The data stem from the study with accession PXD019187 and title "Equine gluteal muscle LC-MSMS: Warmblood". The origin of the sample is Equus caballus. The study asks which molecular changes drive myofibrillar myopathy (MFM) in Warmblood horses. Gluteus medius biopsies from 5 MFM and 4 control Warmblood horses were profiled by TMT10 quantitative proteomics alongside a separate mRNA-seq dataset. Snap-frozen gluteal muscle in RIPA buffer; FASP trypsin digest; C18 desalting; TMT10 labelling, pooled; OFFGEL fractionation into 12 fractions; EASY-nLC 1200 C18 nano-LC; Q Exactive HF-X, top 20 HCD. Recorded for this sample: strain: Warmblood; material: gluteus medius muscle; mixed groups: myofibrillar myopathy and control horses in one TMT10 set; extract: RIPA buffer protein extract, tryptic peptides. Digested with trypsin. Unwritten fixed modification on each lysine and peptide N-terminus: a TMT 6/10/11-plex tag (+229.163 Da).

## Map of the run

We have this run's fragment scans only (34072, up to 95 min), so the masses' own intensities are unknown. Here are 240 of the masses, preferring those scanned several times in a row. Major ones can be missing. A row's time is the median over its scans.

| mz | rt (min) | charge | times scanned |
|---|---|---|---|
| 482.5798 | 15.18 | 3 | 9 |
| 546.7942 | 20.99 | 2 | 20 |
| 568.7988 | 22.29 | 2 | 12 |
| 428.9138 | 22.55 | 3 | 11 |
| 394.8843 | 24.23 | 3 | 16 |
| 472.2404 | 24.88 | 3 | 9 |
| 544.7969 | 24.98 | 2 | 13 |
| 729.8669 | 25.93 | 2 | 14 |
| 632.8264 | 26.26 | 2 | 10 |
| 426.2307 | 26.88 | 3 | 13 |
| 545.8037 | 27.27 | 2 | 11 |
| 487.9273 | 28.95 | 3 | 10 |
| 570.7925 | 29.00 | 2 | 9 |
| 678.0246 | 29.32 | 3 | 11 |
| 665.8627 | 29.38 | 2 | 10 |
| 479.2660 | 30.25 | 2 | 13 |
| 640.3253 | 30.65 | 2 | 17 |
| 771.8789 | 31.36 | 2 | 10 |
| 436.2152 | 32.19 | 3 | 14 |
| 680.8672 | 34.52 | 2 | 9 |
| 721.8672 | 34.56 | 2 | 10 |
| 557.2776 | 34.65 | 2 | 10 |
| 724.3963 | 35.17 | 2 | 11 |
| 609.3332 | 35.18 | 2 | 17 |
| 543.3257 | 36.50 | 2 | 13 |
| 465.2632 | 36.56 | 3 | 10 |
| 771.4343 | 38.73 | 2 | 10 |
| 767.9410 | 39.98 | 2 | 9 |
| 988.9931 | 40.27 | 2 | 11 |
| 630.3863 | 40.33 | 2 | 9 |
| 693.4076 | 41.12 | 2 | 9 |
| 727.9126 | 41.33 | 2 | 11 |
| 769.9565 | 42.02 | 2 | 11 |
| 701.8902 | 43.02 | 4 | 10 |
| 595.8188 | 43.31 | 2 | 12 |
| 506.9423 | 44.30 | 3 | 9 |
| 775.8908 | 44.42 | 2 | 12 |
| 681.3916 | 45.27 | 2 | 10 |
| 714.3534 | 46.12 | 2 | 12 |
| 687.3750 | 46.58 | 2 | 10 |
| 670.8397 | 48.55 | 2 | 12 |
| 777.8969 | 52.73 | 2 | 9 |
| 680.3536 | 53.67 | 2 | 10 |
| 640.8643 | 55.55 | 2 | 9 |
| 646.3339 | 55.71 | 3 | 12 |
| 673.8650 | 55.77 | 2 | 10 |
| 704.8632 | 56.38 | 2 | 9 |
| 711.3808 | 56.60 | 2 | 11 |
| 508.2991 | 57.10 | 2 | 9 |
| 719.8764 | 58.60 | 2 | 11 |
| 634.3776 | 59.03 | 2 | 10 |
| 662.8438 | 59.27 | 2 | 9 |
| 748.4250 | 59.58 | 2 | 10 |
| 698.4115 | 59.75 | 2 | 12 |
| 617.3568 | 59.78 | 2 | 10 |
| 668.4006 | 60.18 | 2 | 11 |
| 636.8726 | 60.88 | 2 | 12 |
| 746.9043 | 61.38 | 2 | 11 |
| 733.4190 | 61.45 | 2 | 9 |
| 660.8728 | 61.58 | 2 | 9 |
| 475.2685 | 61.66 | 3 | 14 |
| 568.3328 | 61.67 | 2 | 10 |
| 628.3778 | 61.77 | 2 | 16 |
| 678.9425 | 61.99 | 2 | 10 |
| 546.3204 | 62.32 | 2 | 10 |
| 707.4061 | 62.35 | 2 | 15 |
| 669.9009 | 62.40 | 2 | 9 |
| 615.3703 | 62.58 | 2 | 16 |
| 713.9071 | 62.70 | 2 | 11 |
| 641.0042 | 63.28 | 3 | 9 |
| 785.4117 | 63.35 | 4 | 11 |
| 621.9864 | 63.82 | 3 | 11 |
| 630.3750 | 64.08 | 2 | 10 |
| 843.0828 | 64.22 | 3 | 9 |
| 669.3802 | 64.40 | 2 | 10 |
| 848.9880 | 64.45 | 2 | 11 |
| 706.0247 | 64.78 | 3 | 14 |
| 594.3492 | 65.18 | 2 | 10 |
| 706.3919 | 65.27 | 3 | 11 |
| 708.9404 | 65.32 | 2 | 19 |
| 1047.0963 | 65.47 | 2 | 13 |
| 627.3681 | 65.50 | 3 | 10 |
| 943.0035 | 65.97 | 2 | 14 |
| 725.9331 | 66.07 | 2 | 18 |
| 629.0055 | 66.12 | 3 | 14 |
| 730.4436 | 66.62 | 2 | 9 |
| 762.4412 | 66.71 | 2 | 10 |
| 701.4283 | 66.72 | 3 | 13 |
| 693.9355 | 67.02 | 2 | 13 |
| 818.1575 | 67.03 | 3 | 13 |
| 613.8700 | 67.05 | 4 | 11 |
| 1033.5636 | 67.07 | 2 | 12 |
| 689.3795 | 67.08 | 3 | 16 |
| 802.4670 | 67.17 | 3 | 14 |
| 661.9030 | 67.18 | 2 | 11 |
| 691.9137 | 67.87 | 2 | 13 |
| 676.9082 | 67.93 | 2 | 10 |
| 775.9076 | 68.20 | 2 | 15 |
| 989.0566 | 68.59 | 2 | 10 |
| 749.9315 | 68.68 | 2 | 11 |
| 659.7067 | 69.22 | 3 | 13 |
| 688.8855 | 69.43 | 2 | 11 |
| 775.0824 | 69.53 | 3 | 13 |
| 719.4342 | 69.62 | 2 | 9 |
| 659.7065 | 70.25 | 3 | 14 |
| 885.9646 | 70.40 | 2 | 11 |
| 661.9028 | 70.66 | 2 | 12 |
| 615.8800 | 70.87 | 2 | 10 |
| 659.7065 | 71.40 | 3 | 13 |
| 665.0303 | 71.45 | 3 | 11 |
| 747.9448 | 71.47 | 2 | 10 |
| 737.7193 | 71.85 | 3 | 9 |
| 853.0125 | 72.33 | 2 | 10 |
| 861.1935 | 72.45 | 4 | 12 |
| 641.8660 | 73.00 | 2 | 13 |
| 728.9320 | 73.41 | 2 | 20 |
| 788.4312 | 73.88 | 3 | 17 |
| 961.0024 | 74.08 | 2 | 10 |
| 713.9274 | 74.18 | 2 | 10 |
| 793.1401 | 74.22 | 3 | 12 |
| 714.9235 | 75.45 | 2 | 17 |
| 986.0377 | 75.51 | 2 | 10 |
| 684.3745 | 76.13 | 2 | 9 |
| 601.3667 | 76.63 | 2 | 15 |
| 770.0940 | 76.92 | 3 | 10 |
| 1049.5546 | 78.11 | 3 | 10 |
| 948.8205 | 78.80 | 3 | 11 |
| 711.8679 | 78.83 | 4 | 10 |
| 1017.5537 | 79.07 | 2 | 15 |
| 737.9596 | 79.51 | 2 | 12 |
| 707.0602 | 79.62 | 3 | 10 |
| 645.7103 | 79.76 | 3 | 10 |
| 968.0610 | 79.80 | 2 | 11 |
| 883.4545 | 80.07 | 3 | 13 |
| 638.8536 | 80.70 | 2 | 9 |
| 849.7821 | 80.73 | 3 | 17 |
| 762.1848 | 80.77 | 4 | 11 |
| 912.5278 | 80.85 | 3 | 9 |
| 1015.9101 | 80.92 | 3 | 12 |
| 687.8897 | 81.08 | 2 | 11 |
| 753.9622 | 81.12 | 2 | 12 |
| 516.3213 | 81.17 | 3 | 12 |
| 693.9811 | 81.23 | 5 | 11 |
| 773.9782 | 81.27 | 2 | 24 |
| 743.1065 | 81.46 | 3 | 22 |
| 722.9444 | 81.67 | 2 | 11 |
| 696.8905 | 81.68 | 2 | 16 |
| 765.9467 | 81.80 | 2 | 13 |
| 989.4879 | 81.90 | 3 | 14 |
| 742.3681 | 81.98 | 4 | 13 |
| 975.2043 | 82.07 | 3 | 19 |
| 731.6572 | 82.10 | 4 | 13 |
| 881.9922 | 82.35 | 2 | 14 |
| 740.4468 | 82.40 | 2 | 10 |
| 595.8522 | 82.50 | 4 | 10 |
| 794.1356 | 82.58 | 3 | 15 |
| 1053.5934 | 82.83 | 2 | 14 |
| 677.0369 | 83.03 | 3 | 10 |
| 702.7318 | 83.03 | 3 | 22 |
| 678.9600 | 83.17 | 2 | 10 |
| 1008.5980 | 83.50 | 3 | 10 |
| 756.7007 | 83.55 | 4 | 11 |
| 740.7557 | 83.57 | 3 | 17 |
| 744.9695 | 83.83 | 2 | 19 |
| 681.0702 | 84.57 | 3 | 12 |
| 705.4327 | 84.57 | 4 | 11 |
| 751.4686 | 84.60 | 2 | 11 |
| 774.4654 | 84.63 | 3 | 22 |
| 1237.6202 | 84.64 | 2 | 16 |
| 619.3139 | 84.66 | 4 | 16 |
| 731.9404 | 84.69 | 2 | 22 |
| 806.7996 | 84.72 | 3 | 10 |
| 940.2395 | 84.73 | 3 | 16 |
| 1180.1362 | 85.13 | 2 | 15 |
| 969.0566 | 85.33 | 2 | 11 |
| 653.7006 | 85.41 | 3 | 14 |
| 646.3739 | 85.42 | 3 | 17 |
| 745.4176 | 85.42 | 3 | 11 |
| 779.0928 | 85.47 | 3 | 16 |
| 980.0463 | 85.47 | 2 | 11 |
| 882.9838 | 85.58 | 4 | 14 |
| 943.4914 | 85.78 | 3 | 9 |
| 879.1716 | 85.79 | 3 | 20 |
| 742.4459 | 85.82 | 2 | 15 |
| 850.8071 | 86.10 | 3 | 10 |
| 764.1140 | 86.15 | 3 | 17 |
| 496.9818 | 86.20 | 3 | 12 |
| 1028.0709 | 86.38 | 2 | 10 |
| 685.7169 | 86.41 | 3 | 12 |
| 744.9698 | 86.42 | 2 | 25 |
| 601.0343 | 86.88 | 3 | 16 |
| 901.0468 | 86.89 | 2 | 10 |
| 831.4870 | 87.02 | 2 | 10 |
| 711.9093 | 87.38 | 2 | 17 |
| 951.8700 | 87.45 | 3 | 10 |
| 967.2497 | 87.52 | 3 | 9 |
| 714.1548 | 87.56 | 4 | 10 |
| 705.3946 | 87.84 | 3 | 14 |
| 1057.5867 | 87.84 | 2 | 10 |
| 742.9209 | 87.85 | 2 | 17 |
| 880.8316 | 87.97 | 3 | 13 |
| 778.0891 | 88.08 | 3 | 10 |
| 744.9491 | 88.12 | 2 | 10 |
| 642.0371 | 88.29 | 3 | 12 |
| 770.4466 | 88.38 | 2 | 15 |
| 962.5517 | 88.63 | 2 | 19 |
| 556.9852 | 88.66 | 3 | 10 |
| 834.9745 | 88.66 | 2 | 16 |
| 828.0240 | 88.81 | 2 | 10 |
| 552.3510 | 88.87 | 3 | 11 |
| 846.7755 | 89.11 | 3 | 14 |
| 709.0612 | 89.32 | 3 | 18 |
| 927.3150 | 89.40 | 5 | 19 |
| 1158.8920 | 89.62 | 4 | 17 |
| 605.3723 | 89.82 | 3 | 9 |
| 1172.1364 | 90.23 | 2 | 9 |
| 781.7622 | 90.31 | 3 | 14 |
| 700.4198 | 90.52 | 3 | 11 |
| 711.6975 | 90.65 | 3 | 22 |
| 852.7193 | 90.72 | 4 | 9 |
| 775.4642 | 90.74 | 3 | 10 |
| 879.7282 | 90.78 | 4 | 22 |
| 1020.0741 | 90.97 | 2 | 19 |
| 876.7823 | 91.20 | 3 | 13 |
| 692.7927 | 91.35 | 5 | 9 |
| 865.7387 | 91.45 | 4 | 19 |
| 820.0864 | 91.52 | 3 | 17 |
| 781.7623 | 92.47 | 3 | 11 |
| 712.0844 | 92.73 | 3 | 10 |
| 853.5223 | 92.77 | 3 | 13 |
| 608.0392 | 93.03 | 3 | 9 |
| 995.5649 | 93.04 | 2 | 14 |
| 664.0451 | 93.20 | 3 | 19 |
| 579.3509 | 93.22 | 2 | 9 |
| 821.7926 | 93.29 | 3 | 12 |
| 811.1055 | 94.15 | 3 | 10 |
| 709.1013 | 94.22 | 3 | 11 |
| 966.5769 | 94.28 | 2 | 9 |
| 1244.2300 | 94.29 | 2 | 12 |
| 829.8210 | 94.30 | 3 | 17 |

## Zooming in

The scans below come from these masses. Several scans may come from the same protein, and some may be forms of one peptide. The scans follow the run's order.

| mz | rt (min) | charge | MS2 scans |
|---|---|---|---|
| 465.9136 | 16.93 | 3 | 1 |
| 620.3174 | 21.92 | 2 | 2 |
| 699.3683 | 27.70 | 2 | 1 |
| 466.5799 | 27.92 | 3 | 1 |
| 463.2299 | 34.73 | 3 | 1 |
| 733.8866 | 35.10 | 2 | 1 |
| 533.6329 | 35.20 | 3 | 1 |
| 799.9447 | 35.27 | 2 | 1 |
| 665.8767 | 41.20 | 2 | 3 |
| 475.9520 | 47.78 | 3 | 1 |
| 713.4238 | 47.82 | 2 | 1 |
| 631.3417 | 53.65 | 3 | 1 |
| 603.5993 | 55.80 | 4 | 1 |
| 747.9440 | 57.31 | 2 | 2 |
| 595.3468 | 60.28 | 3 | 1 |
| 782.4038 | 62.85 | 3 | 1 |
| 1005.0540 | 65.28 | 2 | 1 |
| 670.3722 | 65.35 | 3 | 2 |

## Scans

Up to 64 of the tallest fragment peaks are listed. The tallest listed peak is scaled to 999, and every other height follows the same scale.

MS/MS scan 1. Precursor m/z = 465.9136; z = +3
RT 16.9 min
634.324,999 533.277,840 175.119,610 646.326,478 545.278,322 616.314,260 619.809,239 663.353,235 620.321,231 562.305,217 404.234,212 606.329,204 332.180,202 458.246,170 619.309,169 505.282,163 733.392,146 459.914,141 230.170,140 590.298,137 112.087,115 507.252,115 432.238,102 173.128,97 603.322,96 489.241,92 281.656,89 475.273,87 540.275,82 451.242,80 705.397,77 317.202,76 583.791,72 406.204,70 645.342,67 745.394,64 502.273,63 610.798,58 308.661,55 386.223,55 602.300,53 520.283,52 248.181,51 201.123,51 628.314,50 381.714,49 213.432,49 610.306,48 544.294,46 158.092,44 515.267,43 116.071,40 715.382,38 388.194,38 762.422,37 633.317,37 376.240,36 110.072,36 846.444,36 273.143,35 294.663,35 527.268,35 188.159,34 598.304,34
Best candidate: SSETVTSGSRR (99%)
From: Protein phosphatase 1 regulatory subunit 3A (PPP1R3A, A0A5F5Q4B8)
What each peak is: 175.119 y1 +R, 475.273 y4 +GSR, 562.305 y5 +S, 281.656 y5++, 663.353 y6 +T, 332.180 y6++, 762.422 y7 +V, 381.714 y7++, 432.238 y8++ +T, 540.275 y10++ +SE, 317.202 b1 +S, 404.234 b2 +S, 533.277 b3 +E, 634.324 b4 +T, 733.392 b5 +V, 158.092 y1-NH3, 458.246 y4-NH3, 544.294 y5-H2O, 545.278 y5-NH3, 273.143 y5-NH3++, 645.342 y6-H2O, 646.326 y6-NH3, 745.394 y7-NH3, 846.444 y8-NH3, 386.223 b2-H2O, 515.267 b3-H2O, 616.314 b4-H2O, 715.382 b5-H2O, 376.240 a2, 505.282 a3, 606.329 a4, 705.397 a5, 459.914 precursor-H2O+++, 173.128 internal TV-CO, 201.123 internal TV, 388.194 internal SGSR, 112.087 R-NH3 immonium, 230.170 intact tag

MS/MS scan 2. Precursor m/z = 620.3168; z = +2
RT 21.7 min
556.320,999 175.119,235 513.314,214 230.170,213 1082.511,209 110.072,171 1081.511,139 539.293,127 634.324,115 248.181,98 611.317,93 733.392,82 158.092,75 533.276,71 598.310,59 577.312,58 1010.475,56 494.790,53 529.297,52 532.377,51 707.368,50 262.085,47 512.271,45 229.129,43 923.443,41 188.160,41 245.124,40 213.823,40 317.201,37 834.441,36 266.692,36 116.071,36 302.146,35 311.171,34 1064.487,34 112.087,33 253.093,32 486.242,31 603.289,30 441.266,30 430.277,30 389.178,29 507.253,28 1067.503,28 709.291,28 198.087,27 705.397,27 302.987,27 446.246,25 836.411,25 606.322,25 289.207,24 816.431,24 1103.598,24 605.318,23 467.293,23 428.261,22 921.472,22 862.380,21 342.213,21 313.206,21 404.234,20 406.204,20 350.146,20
Relative to scan 1, the neutral mass is about 156.10 Da lighter. The peaks in common include scan 1's b1, b2, b3, b4, b5 and y1. Shifted by that mass: that scan's y5 to 406.204 (y4 here), y6 to 507.253 (y5 here), y7 to 606.322 (y6 here).
Best candidate: SSETVTSGSR (99%)
From: Protein phosphatase 1 regulatory subunit 3A (PPP1R3A, A0A5F5Q4B8)
What each peak is: 175.119 y1 +R, 406.204 y4 +SGS, 507.253 y5 +T, 606.322 y6 +V, 707.368 y7 +T, 836.411 y8 +E, 923.443 y9 +S, 317.201 b1 +S, 404.234 b2 +S, 533.276 b3 +E, 634.324 b4 +T, 733.392 b5 +V, 834.441 b6 +T, 921.472 b7 +S, 158.092 y1-NH3, 245.124 y2-NH3, 302.146 y3-NH3, 389.178 y4-NH3, 816.431 b6-H2O, 289.207 a1, 705.397 a5, 611.317 precursor-H2O++, 112.087 R-NH3 immonium, 230.170 intact tag

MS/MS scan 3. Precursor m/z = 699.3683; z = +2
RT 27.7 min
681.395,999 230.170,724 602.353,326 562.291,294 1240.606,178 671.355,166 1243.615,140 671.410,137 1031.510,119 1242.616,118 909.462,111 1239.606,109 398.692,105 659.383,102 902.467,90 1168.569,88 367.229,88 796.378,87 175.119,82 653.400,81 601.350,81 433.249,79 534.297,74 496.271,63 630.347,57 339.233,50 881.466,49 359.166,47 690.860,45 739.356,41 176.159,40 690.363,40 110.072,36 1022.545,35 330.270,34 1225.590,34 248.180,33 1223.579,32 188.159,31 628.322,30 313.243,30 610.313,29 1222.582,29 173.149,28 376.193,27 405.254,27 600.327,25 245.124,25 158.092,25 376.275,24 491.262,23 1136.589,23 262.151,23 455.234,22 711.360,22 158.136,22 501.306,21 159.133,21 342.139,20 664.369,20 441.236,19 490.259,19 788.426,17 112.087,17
Best candidate: HENEGLINSR (99%)
From: Protein phosphatase 1 regulatory subunit 3A (PPP1R3A, A0A5F5Q4B8)
What each peak is: 175.119 y1 +R, 262.151 y2 +S, 376.193 y3 +N, 659.383 y6 +GLI, 788.426 y7 +E, 902.467 y8 +N, 1031.510 y9 +E, 367.229 b1 +H, 496.271 b2 +E, 610.313 b3 +N, 739.356 b4 +E, 796.378 b5 +G, 398.692 b5++, 909.462 b6 +L, 455.234 b6++, 1022.545 b7 +I, 1136.589 b8 +N, 158.092 y1-NH3, 245.124 y2-NH3, 359.166 y3-NH3, 339.233 a1, 711.360 a4, 881.466 a6, 690.363 precursor-H2O++, 690.860 precursor-NH3++, 110.072 H immonium, 112.087 R-NH3 immonium, 230.170 intact tag

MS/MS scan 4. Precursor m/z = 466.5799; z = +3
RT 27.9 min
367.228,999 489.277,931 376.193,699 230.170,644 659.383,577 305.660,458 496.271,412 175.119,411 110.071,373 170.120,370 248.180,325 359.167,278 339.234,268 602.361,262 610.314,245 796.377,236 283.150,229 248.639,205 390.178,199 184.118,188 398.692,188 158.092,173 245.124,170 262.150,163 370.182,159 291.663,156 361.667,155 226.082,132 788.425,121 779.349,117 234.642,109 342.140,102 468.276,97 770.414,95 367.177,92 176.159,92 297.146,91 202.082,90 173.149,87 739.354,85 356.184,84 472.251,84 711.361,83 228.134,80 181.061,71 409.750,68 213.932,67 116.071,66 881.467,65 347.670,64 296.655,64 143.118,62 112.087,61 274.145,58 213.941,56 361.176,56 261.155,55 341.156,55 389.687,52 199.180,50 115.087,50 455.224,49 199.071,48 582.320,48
The same neutral mass as scan 3, at another charge and at about the same time. Shared peaks include that scan's b4, b5, b5++, y1, y2, y3, y6 and y7.
Best candidate: HENEGLINSR (99%)
From: Protein phosphatase 1 regulatory subunit 3A (PPP1R3A, A0A5F5Q4B8)
What each peak is: 175.119 y1 +R, 262.150 y2 +S, 376.193 y3 +N, 489.277 y4 +I, 602.361 y5 +L, 659.383 y6 +G, 788.425 y7 +E, 367.228 b1 +H, 184.118 b1++, 496.271 b2 +E, 248.639 b2++, 610.314 b3 +N, 305.660 b3++, 739.354 b4 +E, 370.182 b4++, 796.377 b5 +G, 398.692 b5++, 158.092 y1-NH3, 245.124 y2-NH3, 359.167 y3-NH3, 472.251 y4-NH3, 770.414 y7-H2O, 296.655 b3-H2O++, 297.146 b3-NH3++, 361.176 b4-H2O++, 361.667 b4-NH3++, 779.349 b5-NH3, 389.687 b5-H2O++, 390.178 b5-NH3++, 339.234 a1, 468.276 a2, 582.320 a3, 711.361 a4, 202.082 internal NS, 228.134 internal IN, 110.071 H immonium, 112.087 R-NH3 immonium, 230.170 intact tag

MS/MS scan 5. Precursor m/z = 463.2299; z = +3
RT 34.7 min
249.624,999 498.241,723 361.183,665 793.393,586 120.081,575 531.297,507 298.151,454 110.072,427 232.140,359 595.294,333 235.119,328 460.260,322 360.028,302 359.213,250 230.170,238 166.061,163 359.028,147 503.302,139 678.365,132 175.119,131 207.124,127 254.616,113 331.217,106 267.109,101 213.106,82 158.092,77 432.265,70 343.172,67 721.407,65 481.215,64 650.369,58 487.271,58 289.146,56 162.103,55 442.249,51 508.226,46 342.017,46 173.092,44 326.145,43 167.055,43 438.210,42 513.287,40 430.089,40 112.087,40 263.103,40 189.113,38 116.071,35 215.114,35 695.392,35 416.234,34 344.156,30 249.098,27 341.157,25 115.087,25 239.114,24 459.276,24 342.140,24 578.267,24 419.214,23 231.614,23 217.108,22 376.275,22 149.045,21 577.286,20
Best candidate: ETAFDPHEGR (99%)
From: Protein phosphatase 1 regulatory subunit 3A (PPP1R3A, A0A5F5Q4B8)
What each peak is: 175.119 y1 +R, 232.140 y2 +G, 361.183 y3 +E, 498.241 y4 +H, 249.624 y4++, 595.294 y5 +P, 298.151 y5++, 359.213 b1 +E, 460.260 b2 +T, 531.297 b3 +A, 678.365 b4 +F, 793.393 b5 +D, 158.092 y1-NH3, 215.114 y2-NH3, 343.172 y3-H2O, 344.156 y3-NH3, 481.215 y4-NH3, 577.286 y5-H2O, 578.267 y5-NH3, 289.146 y5-H2O++, 442.249 b2-H2O, 513.287 b3-H2O, 331.217 a1, 432.265 a2, 503.302 a3, 650.369 a4, 173.092 internal TA, 207.124 internal PH-CO, 235.119 internal PH, 239.114 internal HE-CO, 249.098 internal HE-H2O, 263.103 internal FD, 267.109 internal HE, 110.072 H immonium, 112.087 R-NH3 immonium, 120.081 F immonium, 230.170 intact tag

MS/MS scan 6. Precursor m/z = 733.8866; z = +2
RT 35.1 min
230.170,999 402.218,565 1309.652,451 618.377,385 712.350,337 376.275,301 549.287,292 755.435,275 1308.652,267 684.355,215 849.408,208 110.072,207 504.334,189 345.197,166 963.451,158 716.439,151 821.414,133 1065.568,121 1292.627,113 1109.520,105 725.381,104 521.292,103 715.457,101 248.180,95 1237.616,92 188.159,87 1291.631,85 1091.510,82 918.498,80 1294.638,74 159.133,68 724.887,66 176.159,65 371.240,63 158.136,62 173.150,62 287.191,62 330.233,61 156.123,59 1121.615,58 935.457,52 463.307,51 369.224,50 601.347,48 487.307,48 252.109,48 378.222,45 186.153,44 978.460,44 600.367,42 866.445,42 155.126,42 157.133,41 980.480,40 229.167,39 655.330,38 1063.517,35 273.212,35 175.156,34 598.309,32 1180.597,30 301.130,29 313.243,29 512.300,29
Best candidate: GDFYHNQK (99%)
From: Protein phosphatase 1 regulatory subunit 3A (PPP1R3A, A0A5F5Q4B8)
What each peak is: 376.275 y1 +K, 504.334 y2 +Q, 618.377 y3 +N, 755.435 y4 +H, 378.222 y4++, 918.498 y5 +Y, 1065.568 y6 +F, 1180.597 y7 +D, 287.191 b1 +G, 402.218 b2 +D, 549.287 b3 +F, 712.350 b4 +Y, 849.408 b5 +H, 963.451 b6 +N, 1091.510 b7 +Q, 487.307 y2-NH3, 600.367 y3-H2O, 601.347 y3-NH3, 521.292 a3, 684.355 a4, 821.414 a5, 935.457 a6, 1063.517 a7, 724.887 precursor-H2O++, 725.381 precursor-NH3++, 252.109 internal HN, 301.130 internal YH, 110.072 H immonium, 230.170 intact tag

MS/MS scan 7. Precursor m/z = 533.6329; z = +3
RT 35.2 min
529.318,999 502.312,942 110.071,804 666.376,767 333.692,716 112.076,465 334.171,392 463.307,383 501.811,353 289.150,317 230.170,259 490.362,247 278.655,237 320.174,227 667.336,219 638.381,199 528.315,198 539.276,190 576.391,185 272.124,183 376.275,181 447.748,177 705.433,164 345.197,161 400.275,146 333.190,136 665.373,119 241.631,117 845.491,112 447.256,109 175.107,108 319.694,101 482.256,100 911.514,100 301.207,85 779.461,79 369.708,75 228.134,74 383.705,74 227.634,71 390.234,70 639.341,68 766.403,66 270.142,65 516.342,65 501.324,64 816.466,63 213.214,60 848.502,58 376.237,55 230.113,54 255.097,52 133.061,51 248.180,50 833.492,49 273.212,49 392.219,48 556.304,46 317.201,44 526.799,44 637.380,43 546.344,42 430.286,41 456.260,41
Best candidate: DHGQVQELSK (99%)
From: Protein phosphatase 1 regulatory subunit 3A (PPP1R3A, A0A5F5Q4B8)
What each peak is: 376.275 y1 +K, 463.307 y2 +S, 576.391 y3 +L, 705.433 y4 +E, 833.492 y5 +Q, 345.197 b1 +D, 482.256 b2 +H, 241.631 b2++, 539.276 b3 +G, 270.142 b3++, 667.336 b4 +Q, 334.171 b4++, 766.403 b5 +V, 383.705 b5++, 816.466 y5-NH3, 317.201 a1, 639.341 a4, 110.071 H immonium, 230.170 intact tag

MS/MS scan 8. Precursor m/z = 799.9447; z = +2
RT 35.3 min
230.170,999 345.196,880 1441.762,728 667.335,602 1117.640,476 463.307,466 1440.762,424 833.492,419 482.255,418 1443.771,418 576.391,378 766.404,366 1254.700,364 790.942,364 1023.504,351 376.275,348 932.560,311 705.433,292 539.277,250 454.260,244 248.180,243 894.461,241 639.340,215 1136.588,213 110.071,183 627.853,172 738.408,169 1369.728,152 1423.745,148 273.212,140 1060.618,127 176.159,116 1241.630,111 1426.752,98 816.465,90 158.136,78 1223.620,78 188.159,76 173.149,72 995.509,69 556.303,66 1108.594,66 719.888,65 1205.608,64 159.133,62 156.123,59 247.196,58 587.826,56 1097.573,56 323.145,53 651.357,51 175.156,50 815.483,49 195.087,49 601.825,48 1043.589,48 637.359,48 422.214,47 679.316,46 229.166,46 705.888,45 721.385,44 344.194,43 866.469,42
Same neutral mass as scan 7, at another charge and at about the same time. Shared peaks include scan 7's b3, b4, b5, y1, y2, y3, y4 and y5.
Best candidate: DHGQVQELSK (99%)
From: Protein phosphatase 1 regulatory subunit 3A (PPP1R3A, A0A5F5Q4B8)
What each peak is: 376.275 y1 +K, 463.307 y2 +S, 576.391 y3 +L, 705.433 y4 +E, 833.492 y5 +Q, 932.560 y6 +V, 1060.618 y7 +Q, 1117.640 y8 +G, 1254.700 y9 +H, 627.853 y9++, 345.196 b1 +D, 482.255 b2 +H, 539.277 b3 +G, 667.335 b4 +Q, 766.404 b5 +V, 894.461 b6 +Q, 1023.504 b7 +E, 1136.588 b8 +L, 1223.620 b9 +S, 815.483 y5-H2O, 816.465 y5-NH3, 1043.589 y7-NH3, 1205.608 b9-H2O, 454.260 a2, 639.340 a4, 738.408 a5, 866.469 a6, 995.509 a7, 1108.594 a8, 790.942 precursor-H2O++, 195.087 internal HG, 323.145 internal HGQ, 422.214 internal HGQV, 110.071 H immonium, 230.170 intact tag

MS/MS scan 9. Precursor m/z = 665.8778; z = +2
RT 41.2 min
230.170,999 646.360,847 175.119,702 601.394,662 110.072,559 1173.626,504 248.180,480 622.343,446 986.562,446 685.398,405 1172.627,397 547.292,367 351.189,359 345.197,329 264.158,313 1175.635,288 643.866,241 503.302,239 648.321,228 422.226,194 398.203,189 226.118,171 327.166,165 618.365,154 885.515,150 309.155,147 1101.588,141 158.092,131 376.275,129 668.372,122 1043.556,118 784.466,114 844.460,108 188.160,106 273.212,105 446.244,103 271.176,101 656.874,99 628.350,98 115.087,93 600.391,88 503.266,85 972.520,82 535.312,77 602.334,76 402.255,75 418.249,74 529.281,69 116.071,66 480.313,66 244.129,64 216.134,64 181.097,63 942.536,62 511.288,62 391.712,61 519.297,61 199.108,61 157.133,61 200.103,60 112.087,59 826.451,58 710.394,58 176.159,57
Best candidate: DTTVPTQAIR (99%)
From: Protein phosphatase 1 regulatory subunit 3A (PPP1R3A, A0A5F5Q4B8)
What each peak is: 175.119 y1 +R, 685.398 y6, 784.466 y7 +V, 885.515 y8 +T, 986.562 y9 +T, 345.197 b1 +D, 446.244 b2 +T, 547.292 b3 +T, 646.360 b4 +V, 844.460 b6 +PT, 972.520 b7 +Q, 1043.556 b8 +A, 158.092 y1-NH3, 271.176 y2-NH3, 668.372 y6-NH3, 529.281 b3-H2O, 628.350 b4-H2O, 826.451 b6-H2O, 418.249 a2, 519.297 a3, 618.365 a4, 656.874 precursor-H2O++, 309.155 internal PTQ-H2O, 327.166 internal PTQ, 398.203 internal PTQA, 511.288 internal PTQAI, 112.087 R-NH3 immonium, 230.170 intact tag

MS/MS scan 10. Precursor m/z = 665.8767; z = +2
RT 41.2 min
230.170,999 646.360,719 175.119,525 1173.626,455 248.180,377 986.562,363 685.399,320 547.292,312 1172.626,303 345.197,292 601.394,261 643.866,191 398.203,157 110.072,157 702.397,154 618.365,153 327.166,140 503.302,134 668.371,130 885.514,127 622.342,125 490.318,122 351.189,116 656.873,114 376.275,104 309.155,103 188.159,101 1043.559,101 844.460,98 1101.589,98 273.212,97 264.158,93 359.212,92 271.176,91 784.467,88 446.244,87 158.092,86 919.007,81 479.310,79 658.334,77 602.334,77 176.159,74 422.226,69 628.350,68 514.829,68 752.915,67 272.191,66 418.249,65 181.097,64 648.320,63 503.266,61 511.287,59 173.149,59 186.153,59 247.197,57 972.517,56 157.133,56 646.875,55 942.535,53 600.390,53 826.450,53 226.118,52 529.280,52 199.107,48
The same precursor as scan 9 and at about the same time. The peaks in common include that scan's b6, b7, b8, y1, y6, y7, y8 and y9.
Best candidate: DTTVPTQAIR (99%)
From: Protein phosphatase 1 regulatory subunit 3A (PPP1R3A, A0A5F5Q4B8)
What each peak is: 175.119 y1 +R, 685.399 y6, 784.467 y7 +V, 885.514 y8 +T, 986.562 y9 +T, 345.197 b1 +D, 446.244 b2 +T, 547.292 b3 +T, 646.360 b4 +V, 844.460 b6 +PT, 972.517 b7 +Q, 1043.559 b8 +A, 158.092 y1-NH3, 271.176 y2-NH3, 668.371 y6-NH3, 529.280 b3-H2O, 628.350 b4-H2O, 826.450 b6-H2O, 418.249 a2, 618.365 a4, 656.873 precursor-H2O++, 309.155 internal PTQ-H2O, 327.166 internal PTQ, 398.203 internal PTQA, 511.287 internal PTQAI, 230.170 intact tag

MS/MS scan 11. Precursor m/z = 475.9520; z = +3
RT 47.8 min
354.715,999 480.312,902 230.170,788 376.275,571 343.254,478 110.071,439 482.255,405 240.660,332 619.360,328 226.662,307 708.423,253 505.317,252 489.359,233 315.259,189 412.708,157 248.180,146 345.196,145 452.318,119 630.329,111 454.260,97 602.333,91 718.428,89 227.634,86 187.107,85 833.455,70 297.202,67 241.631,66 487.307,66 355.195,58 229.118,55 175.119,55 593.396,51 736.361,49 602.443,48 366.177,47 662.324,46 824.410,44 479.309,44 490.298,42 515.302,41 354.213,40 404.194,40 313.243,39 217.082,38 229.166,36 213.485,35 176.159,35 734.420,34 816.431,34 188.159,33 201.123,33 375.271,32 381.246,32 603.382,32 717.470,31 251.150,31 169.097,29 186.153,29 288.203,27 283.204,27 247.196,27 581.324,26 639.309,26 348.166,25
Best candidate: IHLDVNEK (99%)
From: Protein phosphatase 1 regulatory subunit 3A (PPP1R3A, A0A5F5Q4B8)
What each peak is: 376.275 y1 +K, 505.317 y2 +E, 619.360 y3 +N, 718.428 y4 +V, 833.455 y5 +D, 343.254 b1 +I, 480.312 b2 +H, 240.660 b2++, 593.396 b3 +L, 297.202 b3++, 708.423 b4 +D, 354.715 b4++, 487.307 y2-H2O, 602.333 y3-NH3, 816.431 y5-NH3, 315.259 a1, 452.318 a2, 201.123 internal LD-CO, 229.118 internal LD, 251.150 internal HL, 366.177 internal HLD, 110.071 H immonium, 230.170 intact tag

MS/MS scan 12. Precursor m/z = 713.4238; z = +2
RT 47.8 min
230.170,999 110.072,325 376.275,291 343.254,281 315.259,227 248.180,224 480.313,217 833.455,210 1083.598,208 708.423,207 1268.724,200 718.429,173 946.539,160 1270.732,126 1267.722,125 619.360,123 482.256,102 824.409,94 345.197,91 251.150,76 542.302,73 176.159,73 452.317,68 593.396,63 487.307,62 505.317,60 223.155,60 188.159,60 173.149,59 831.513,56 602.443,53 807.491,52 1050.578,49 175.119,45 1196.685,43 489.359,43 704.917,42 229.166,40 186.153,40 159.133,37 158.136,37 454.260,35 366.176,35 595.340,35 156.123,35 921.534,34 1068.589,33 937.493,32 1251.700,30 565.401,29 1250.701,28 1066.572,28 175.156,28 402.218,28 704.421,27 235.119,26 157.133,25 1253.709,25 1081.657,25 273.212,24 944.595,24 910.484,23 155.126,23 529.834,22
The same neutral mass as scan 11, in a different charge state and at about the same time. Recurring here: that scan's b2, b3, b4, y1, y2, y3, y4 and y5.
Best candidate: IHLDVNEK (99%)
From: Protein phosphatase 1 regulatory subunit 3A (PPP1R3A, A0A5F5Q4B8)
What each peak is: 376.275 y1 +K, 505.317 y2 +E, 619.360 y3 +N, 718.429 y4 +V, 833.455 y5 +D, 946.539 y6 +L, 1083.598 y7 +H, 542.302 y7++, 343.254 b1 +I, 480.313 b2 +H, 593.396 b3 +L, 708.423 b4 +D, 807.491 b5 +V, 921.534 b6 +N, 1050.578 b7 +E, 487.307 y2-H2O, 1066.572 y7-NH3, 315.259 a1, 452.317 a2, 565.401 a3, 704.421 precursor-H2O++, 704.917 precursor-NH3++, 223.155 internal HL-CO, 251.150 internal HL, 366.176 internal HLD, 110.072 H immonium, 230.170 intact tag

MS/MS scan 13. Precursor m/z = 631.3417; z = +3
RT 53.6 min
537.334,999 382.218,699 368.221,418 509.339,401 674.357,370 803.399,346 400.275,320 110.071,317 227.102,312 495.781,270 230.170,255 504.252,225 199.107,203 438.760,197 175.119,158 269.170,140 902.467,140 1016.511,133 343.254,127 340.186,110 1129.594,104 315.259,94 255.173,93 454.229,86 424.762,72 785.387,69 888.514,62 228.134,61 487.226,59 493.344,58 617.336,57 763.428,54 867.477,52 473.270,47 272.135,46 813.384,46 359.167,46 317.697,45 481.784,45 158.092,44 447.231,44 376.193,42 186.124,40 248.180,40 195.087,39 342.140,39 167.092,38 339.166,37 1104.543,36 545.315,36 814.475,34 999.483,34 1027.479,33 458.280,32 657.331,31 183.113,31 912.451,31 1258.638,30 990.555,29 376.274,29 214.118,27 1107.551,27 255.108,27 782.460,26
Best candidate: IGHPELNVEGIGASNR (99%)
From: Protein phosphatase 1 regulatory subunit 3A (PPP1R3A, A0A5F5Q4B8)
What each peak is: 175.119 y1 +R, 376.193 y3 +SN, 447.231 y4 +A, 504.252 y5 +G, 617.336 y6 +I, 674.357 y7 +G, 803.399 y8 +E, 902.467 y9 +V, 1016.511 y10 +N, 1129.594 y11 +L, 1258.638 y12 +E, 343.254 b1 +I, 400.275 b2 +G, 537.334 b3 +H, 269.170 b3++, 317.697 b4++ +P, 763.428 b5 +E, 382.218 b5++, 438.760 b6++ +L, 990.555 b7 +N, 495.781 b7++, 545.315 b8++ +V, 158.092 y1-NH3, 272.135 y2-NH3, 359.167 y3-NH3, 487.226 y5-NH3, 657.331 y7-NH3, 785.387 y8-H2O, 999.483 y10-NH3, 315.259 a1, 509.339 a3, 167.092 internal GH-CO, 186.124 internal NV-CO, 195.087 internal GH, 199.107 internal PE-CO, 214.118 internal NV, 227.102 internal PE, 228.134 internal LN, 340.186 internal PEL, 454.229 internal PELN, 110.071 H immonium, 230.170 intact tag

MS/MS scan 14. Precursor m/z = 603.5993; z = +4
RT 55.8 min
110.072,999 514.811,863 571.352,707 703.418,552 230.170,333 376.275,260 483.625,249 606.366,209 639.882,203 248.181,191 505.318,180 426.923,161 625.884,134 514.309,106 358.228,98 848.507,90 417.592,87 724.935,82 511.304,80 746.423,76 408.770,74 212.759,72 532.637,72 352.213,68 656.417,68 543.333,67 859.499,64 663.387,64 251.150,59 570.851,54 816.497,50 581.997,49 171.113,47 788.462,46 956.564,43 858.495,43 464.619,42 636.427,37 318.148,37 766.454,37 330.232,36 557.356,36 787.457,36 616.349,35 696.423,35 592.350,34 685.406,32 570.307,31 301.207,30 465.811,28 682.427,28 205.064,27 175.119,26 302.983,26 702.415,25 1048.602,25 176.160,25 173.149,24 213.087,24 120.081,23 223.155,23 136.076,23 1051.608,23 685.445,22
Best candidate: AASKPDLHLGM[Oxidation]LPTEK (99%)
From: Protein phosphatase 1 regulatory subunit 3A (PPP1R3A, A0A5F5Q4B8)
What each peak is: 376.275 y1 +K, 505.318 y2 +E, 606.366 y3 +T, 703.418 y4 +P, 352.213 y4++, 816.497 y5 +L, 301.207 b1 +A, 408.770 b4++ +ASK, 514.811 b6++ +PD, 571.352 b7++ +L, 639.882 b8++ +H, 426.923 b8+++, 696.423 b9++ +L, 464.619 b9+++, 724.935 b10++ +G, 483.625 b10+++, 532.637 b11+++ +M[Oxidation], 685.406 y4-H2O, 956.564 y7-CH4SO, 171.113 internal LG, 205.064 internal GM[Oxidation], 213.087 internal PD, 223.155 internal LH-CO, 251.150 internal LH, 318.148 internal LGM[Oxidation], 110.072 H immonium, 230.170 intact tag
Likely also present: VVDLMAHM[Oxidation]ASKE, charge 3, m/z 602.32; its peaks: 543.333 b3, 592.350 y3, 656.417 b4, 663.387 y4, 787.457 b5, 858.495 b6

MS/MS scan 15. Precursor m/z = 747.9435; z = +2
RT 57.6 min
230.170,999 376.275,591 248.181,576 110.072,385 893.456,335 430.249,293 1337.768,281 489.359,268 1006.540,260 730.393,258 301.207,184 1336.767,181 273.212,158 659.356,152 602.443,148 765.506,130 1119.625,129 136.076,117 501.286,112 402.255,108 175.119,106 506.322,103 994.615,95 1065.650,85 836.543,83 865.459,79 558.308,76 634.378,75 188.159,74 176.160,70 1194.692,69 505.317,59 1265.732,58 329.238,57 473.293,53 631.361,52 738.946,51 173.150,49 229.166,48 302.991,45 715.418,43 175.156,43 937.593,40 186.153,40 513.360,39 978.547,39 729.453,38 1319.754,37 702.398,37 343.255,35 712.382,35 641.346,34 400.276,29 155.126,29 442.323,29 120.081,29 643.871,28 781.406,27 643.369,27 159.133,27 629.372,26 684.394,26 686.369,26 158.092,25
Best candidate: AEAGTAYIIK (99%)
From: Protein phosphatase 1 regulatory subunit 3A (PPP1R3A, A0A5F5Q4B8)
What each peak is: 376.275 y1 +K, 489.359 y2 +I, 602.443 y3 +I, 765.506 y4 +Y, 836.543 y5 +A, 937.593 y6 +T, 994.615 y7 +G, 1065.650 y8 +A, 1194.692 y9 +E, 301.207 b1 +A, 430.249 b2 +E, 501.286 b3 +A, 558.308 b4 +G, 659.356 b5 +T, 730.393 b6 +A, 893.456 b7 +Y, 1006.540 b8 +I, 1119.625 b9 +I, 641.346 b5-H2O, 712.382 b6-H2O, 273.212 a1, 402.255 a2, 473.293 a3, 631.361 a5, 702.398 a6, 865.459 a7, 978.547 a8, 738.946 precursor-H2O++, 136.076 Y immonium, 230.170 intact tag

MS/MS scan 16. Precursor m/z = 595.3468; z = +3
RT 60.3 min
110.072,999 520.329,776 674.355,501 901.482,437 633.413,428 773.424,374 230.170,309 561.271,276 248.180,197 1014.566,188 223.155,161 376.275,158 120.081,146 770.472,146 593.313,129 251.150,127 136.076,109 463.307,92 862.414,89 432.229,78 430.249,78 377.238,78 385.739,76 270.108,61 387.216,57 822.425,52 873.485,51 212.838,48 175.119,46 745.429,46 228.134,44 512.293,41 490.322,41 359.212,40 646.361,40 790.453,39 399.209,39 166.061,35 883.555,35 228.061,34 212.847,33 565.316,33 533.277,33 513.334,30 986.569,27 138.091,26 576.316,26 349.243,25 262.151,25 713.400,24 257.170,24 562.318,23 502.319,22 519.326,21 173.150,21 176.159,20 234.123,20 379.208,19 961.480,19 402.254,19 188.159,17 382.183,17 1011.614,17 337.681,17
Best candidate: SDELVQLHIGSK (99%)
From: Protein phosphatase 1 regulatory subunit 3A (PPP1R3A, A0A5F5Q4B8)
What each peak is: 376.275 y1 +K, 463.307 y2 +S, 520.329 y3 +G, 633.413 y4 +I, 770.472 y5 +H, 385.739 y5++, 883.555 y6 +L, 1011.614 y7 +Q, 432.229 b2 +SD, 561.271 b3 +E, 674.355 b4 +L, 773.424 b5 +V, 901.482 b6 +Q, 1014.566 b7 +L, 576.316 b8++ +H, 223.155 y2-H2O++, 502.319 y3-H2O, 533.277 a3, 646.361 a4, 745.429 a5, 873.485 a6, 986.569 a7, 228.134 internal VQ, 251.150 internal LH, 379.208 internal QLH, 110.072 H immonium, 230.170 intact tag

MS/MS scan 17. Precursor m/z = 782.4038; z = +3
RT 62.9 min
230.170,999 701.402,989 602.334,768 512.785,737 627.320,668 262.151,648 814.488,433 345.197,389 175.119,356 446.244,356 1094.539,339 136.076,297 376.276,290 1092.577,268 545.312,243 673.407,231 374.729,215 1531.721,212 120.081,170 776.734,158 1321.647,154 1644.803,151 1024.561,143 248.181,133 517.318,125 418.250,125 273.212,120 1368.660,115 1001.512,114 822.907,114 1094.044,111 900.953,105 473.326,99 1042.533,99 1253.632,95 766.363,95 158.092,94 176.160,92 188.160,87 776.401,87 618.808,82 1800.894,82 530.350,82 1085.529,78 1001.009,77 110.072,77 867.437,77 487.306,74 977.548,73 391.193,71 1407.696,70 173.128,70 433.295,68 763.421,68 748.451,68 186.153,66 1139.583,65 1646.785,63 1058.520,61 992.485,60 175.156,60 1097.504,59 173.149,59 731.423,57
Best candidate: DTVGVIYDNDFEKESR (99%)
From: Protein phosphatase 1 regulatory subunit 3A (PPP1R3A, A0A5F5Q4B8)
What each peak is: 175.119 y1 +R, 262.151 y2 +S, 391.193 y3 +E, 748.451 y4 +K, 374.729 y4++, 1024.561 y6 +FE, 512.785 y6++, 1139.583 y7 +D, 1253.632 y8 +N, 627.320 y8++, 1368.660 y9 +D, 1531.721 y10 +Y, 766.363 y10++, 1644.803 y11 +I, 822.907 y11++, 1800.894 y13 +GV, 900.953 y13++, 1001.009 y15++ +TV, 345.197 b1 +D, 446.244 b2 +T, 545.312 b3 +V, 602.334 b4 +G, 701.402 b5 +V, 814.488 b6 +I, 977.548 b7 +Y, 1092.577 b8 +D, 1321.647 b10 +ND, 1042.533 b14++, 158.092 y1-NH3, 731.423 y4-NH3, 618.808 y8-NH3++, 418.250 a2, 517.318 a3, 673.407 a5, 776.401 precursor-H2O+++, 776.734 precursor-NH3+++, 487.306 internal EK, 763.421 internal FEKE, 120.081 F immonium, 136.076 Y immonium, 230.170 intact tag, 1001.512 y15++ 13C

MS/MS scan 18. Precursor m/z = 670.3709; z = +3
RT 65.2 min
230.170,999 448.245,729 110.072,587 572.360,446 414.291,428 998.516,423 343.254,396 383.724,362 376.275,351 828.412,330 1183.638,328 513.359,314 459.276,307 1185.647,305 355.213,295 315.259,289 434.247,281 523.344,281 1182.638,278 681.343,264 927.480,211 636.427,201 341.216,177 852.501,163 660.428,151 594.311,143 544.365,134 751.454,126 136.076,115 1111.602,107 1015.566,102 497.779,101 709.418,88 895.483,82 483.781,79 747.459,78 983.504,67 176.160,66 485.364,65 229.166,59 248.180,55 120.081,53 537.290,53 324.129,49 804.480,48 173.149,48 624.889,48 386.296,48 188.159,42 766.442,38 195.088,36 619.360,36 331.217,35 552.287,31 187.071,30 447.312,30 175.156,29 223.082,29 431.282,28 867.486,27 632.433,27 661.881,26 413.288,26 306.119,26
Best candidate: TQIHGEVYTDLFK (99%)
From: Protein phosphatase 1 regulatory subunit 3A (PPP1R3A, A0A5F5Q4B8)
What each peak is: 376.275 y1 +K, 523.344 y2 +F, 636.427 y3 +L, 751.454 y4 +D, 852.501 y5 +T, 1015.566 y6 +Y, 331.217 b1 +T, 459.276 b2 +Q, 572.360 b3 +I, 709.418 b4 +H, 355.213 b4++, 766.442 b5 +G, 383.724 b5++, 895.483 b6 +E, 448.245 b6++, 497.779 b7++ +V, 431.282 a2, 544.365 a3, 867.486 a6, 187.071 internal GE, 195.088 internal HG, 306.119 internal HGE-H2O, 324.129 internal HGE, 110.072 H immonium, 120.081 F immonium, 136.076 Y immonium, 230.170 intact tag

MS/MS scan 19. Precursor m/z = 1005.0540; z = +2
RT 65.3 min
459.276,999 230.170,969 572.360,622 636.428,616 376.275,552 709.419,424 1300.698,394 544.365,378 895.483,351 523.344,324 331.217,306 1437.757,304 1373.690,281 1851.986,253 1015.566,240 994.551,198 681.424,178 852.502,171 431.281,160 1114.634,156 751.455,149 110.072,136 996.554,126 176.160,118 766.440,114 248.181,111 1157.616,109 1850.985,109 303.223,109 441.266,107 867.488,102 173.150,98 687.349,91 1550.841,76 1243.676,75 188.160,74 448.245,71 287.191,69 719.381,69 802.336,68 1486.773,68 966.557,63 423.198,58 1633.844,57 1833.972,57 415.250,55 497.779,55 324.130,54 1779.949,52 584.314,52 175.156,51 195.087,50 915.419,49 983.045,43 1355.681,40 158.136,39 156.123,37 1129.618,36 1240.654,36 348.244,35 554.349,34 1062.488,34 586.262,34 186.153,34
Same neutral mass as scan 18, at another charge and at about the same time. The peaks in common include scan 18's b6++, b7++, y1, y2, y3, y4, y5 and y6.
Best candidate: TQIHGEVYTDLFK (99%)
From: Protein phosphatase 1 regulatory subunit 3A (PPP1R3A, A0A5F5Q4B8)
What each peak is: 376.275 y1 +K, 523.344 y2 +F, 636.428 y3 +L, 751.455 y4 +D, 852.502 y5 +T, 1015.566 y6 +Y, 1114.634 y7 +V, 1243.676 y8 +E, 1300.698 y9 +G, 1437.757 y10 +H, 719.381 y10++, 1550.841 y11 +I, 331.217 b1 +T, 459.276 b2 +Q, 572.360 b3 +I, 709.419 b4 +H, 766.440 b5 +G, 895.483 b6 +E, 448.245 b6++, 994.551 b7 +V, 497.779 b7++, 1157.616 b8 +Y, 1373.690 b10 +TD, 687.349 b10++, 1486.773 b11 +L, 1633.844 b12 +F, 441.266 b2-H2O, 554.349 b3-H2O, 1240.654 b9-H2O, 1355.681 b10-H2O, 303.223 a1, 431.281 a2, 544.365 a3, 681.424 a4, 867.488 a6, 966.557 a7, 1129.618 a8, 996.554 precursor-NH3++, 195.087 internal HG, 324.130 internal HGE, 423.198 internal HGEV, 110.072 H immonium, 230.170 intact tag

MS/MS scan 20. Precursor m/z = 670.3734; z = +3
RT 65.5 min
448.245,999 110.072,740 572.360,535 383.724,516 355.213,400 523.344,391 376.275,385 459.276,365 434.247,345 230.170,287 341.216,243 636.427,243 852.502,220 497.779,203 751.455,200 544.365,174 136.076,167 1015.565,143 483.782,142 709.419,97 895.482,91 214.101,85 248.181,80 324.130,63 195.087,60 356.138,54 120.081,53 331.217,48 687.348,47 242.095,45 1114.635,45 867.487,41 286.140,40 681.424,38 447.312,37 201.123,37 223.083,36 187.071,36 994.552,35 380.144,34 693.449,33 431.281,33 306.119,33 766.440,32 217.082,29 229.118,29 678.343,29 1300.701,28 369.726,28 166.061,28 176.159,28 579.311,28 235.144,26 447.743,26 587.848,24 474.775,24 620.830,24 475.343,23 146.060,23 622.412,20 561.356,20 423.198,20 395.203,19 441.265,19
The same neutral mass as scan 19, in a different charge state and at about the same time. Recurring here: that scan's y1, y2, y3, y4, y5, y6, y7 and y9.
Best candidate: TQIHGEVYTDLFK (99%)
From: Protein phosphatase 1 regulatory subunit 3A (PPP1R3A, A0A5F5Q4B8)
What each peak is: 376.275 y1 +K, 523.344 y2 +F, 636.427 y3 +L, 751.455 y4 +D, 852.502 y5 +T, 1015.565 y6 +Y, 1114.635 y7 +V, 1300.701 y9 +GE, 331.217 b1 +T, 459.276 b2 +Q, 572.360 b3 +I, 709.419 b4 +H, 355.213 b4++, 766.440 b5 +G, 383.724 b5++, 895.482 b6 +E, 448.245 b6++, 994.552 b7 +V, 497.779 b7++, 579.311 b8++ +Y, 687.348 b10++ +TD, 441.265 b2-H2O, 620.830 b9-H2O++, 678.343 b10-H2O++, 431.281 a2, 544.365 a3, 681.424 a4, 867.487 a6, 187.071 internal GE, 195.087 internal HG, 201.123 internal EV-CO, 217.082 internal TD, 229.118 internal EV, 286.140 internal GEV, 306.119 internal HGE-H2O, 324.130 internal HGE, 380.144 internal YTD, 423.198 internal HGEV, 110.072 H immonium, 120.081 F immonium, 136.076 Y immonium, 230.170 intact tag

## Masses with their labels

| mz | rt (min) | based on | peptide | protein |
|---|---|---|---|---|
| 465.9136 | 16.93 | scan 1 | SSETVTSGSRR | PPP1R3A |
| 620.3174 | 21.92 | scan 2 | SSETVTSGSR | PPP1R3A |
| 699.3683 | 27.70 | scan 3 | HENEGLINSR | PPP1R3A |
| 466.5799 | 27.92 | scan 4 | HENEGLINSR | PPP1R3A |
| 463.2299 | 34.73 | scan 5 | ETAFDPHEGR | PPP1R3A |
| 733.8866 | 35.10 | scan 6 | GDFYHNQK | PPP1R3A |
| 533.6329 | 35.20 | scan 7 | DHGQVQELSK | PPP1R3A |
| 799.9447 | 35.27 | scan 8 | DHGQVQELSK | PPP1R3A |
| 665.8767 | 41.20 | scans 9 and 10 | DTTVPTQAIR | PPP1R3A |
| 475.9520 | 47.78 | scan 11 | IHLDVNEK | PPP1R3A |
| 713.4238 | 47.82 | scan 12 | IHLDVNEK | PPP1R3A |
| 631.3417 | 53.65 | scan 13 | IGHPELNVEGIGASNR | PPP1R3A |
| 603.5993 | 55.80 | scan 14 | AASKPDLHLGM[Oxidation]LPTEK | PPP1R3A |
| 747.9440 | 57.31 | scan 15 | AEAGTAYIIK | PPP1R3A |
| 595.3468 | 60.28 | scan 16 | SDELVQLHIGSK | PPP1R3A |
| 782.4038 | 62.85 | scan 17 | DTVGVIYDNDFEKESR | PPP1R3A |
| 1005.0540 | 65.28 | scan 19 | TQIHGEVYTDLFK | PPP1R3A |
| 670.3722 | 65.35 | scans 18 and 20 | TQIHGEVYTDLFK | PPP1R3A |

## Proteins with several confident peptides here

- Scans 1, 2, 3, 4, 5, 6, 7, 8, 9, 10, 11, 12, 13, 14, 15, 16, 17, 18, 19 and 20: 14 peptides of Protein phosphatase 1 regulatory subunit 3A (PPP1R3A, A0A5F5Q4B8). These scans cover residues 392-404, 419-426, 457-468, 551-558, 574-589, 598-607, 756-765, 801-810, 822-837, 889-904, 912-921, 1010-1020 and 1057-1066 of its 1152 residues.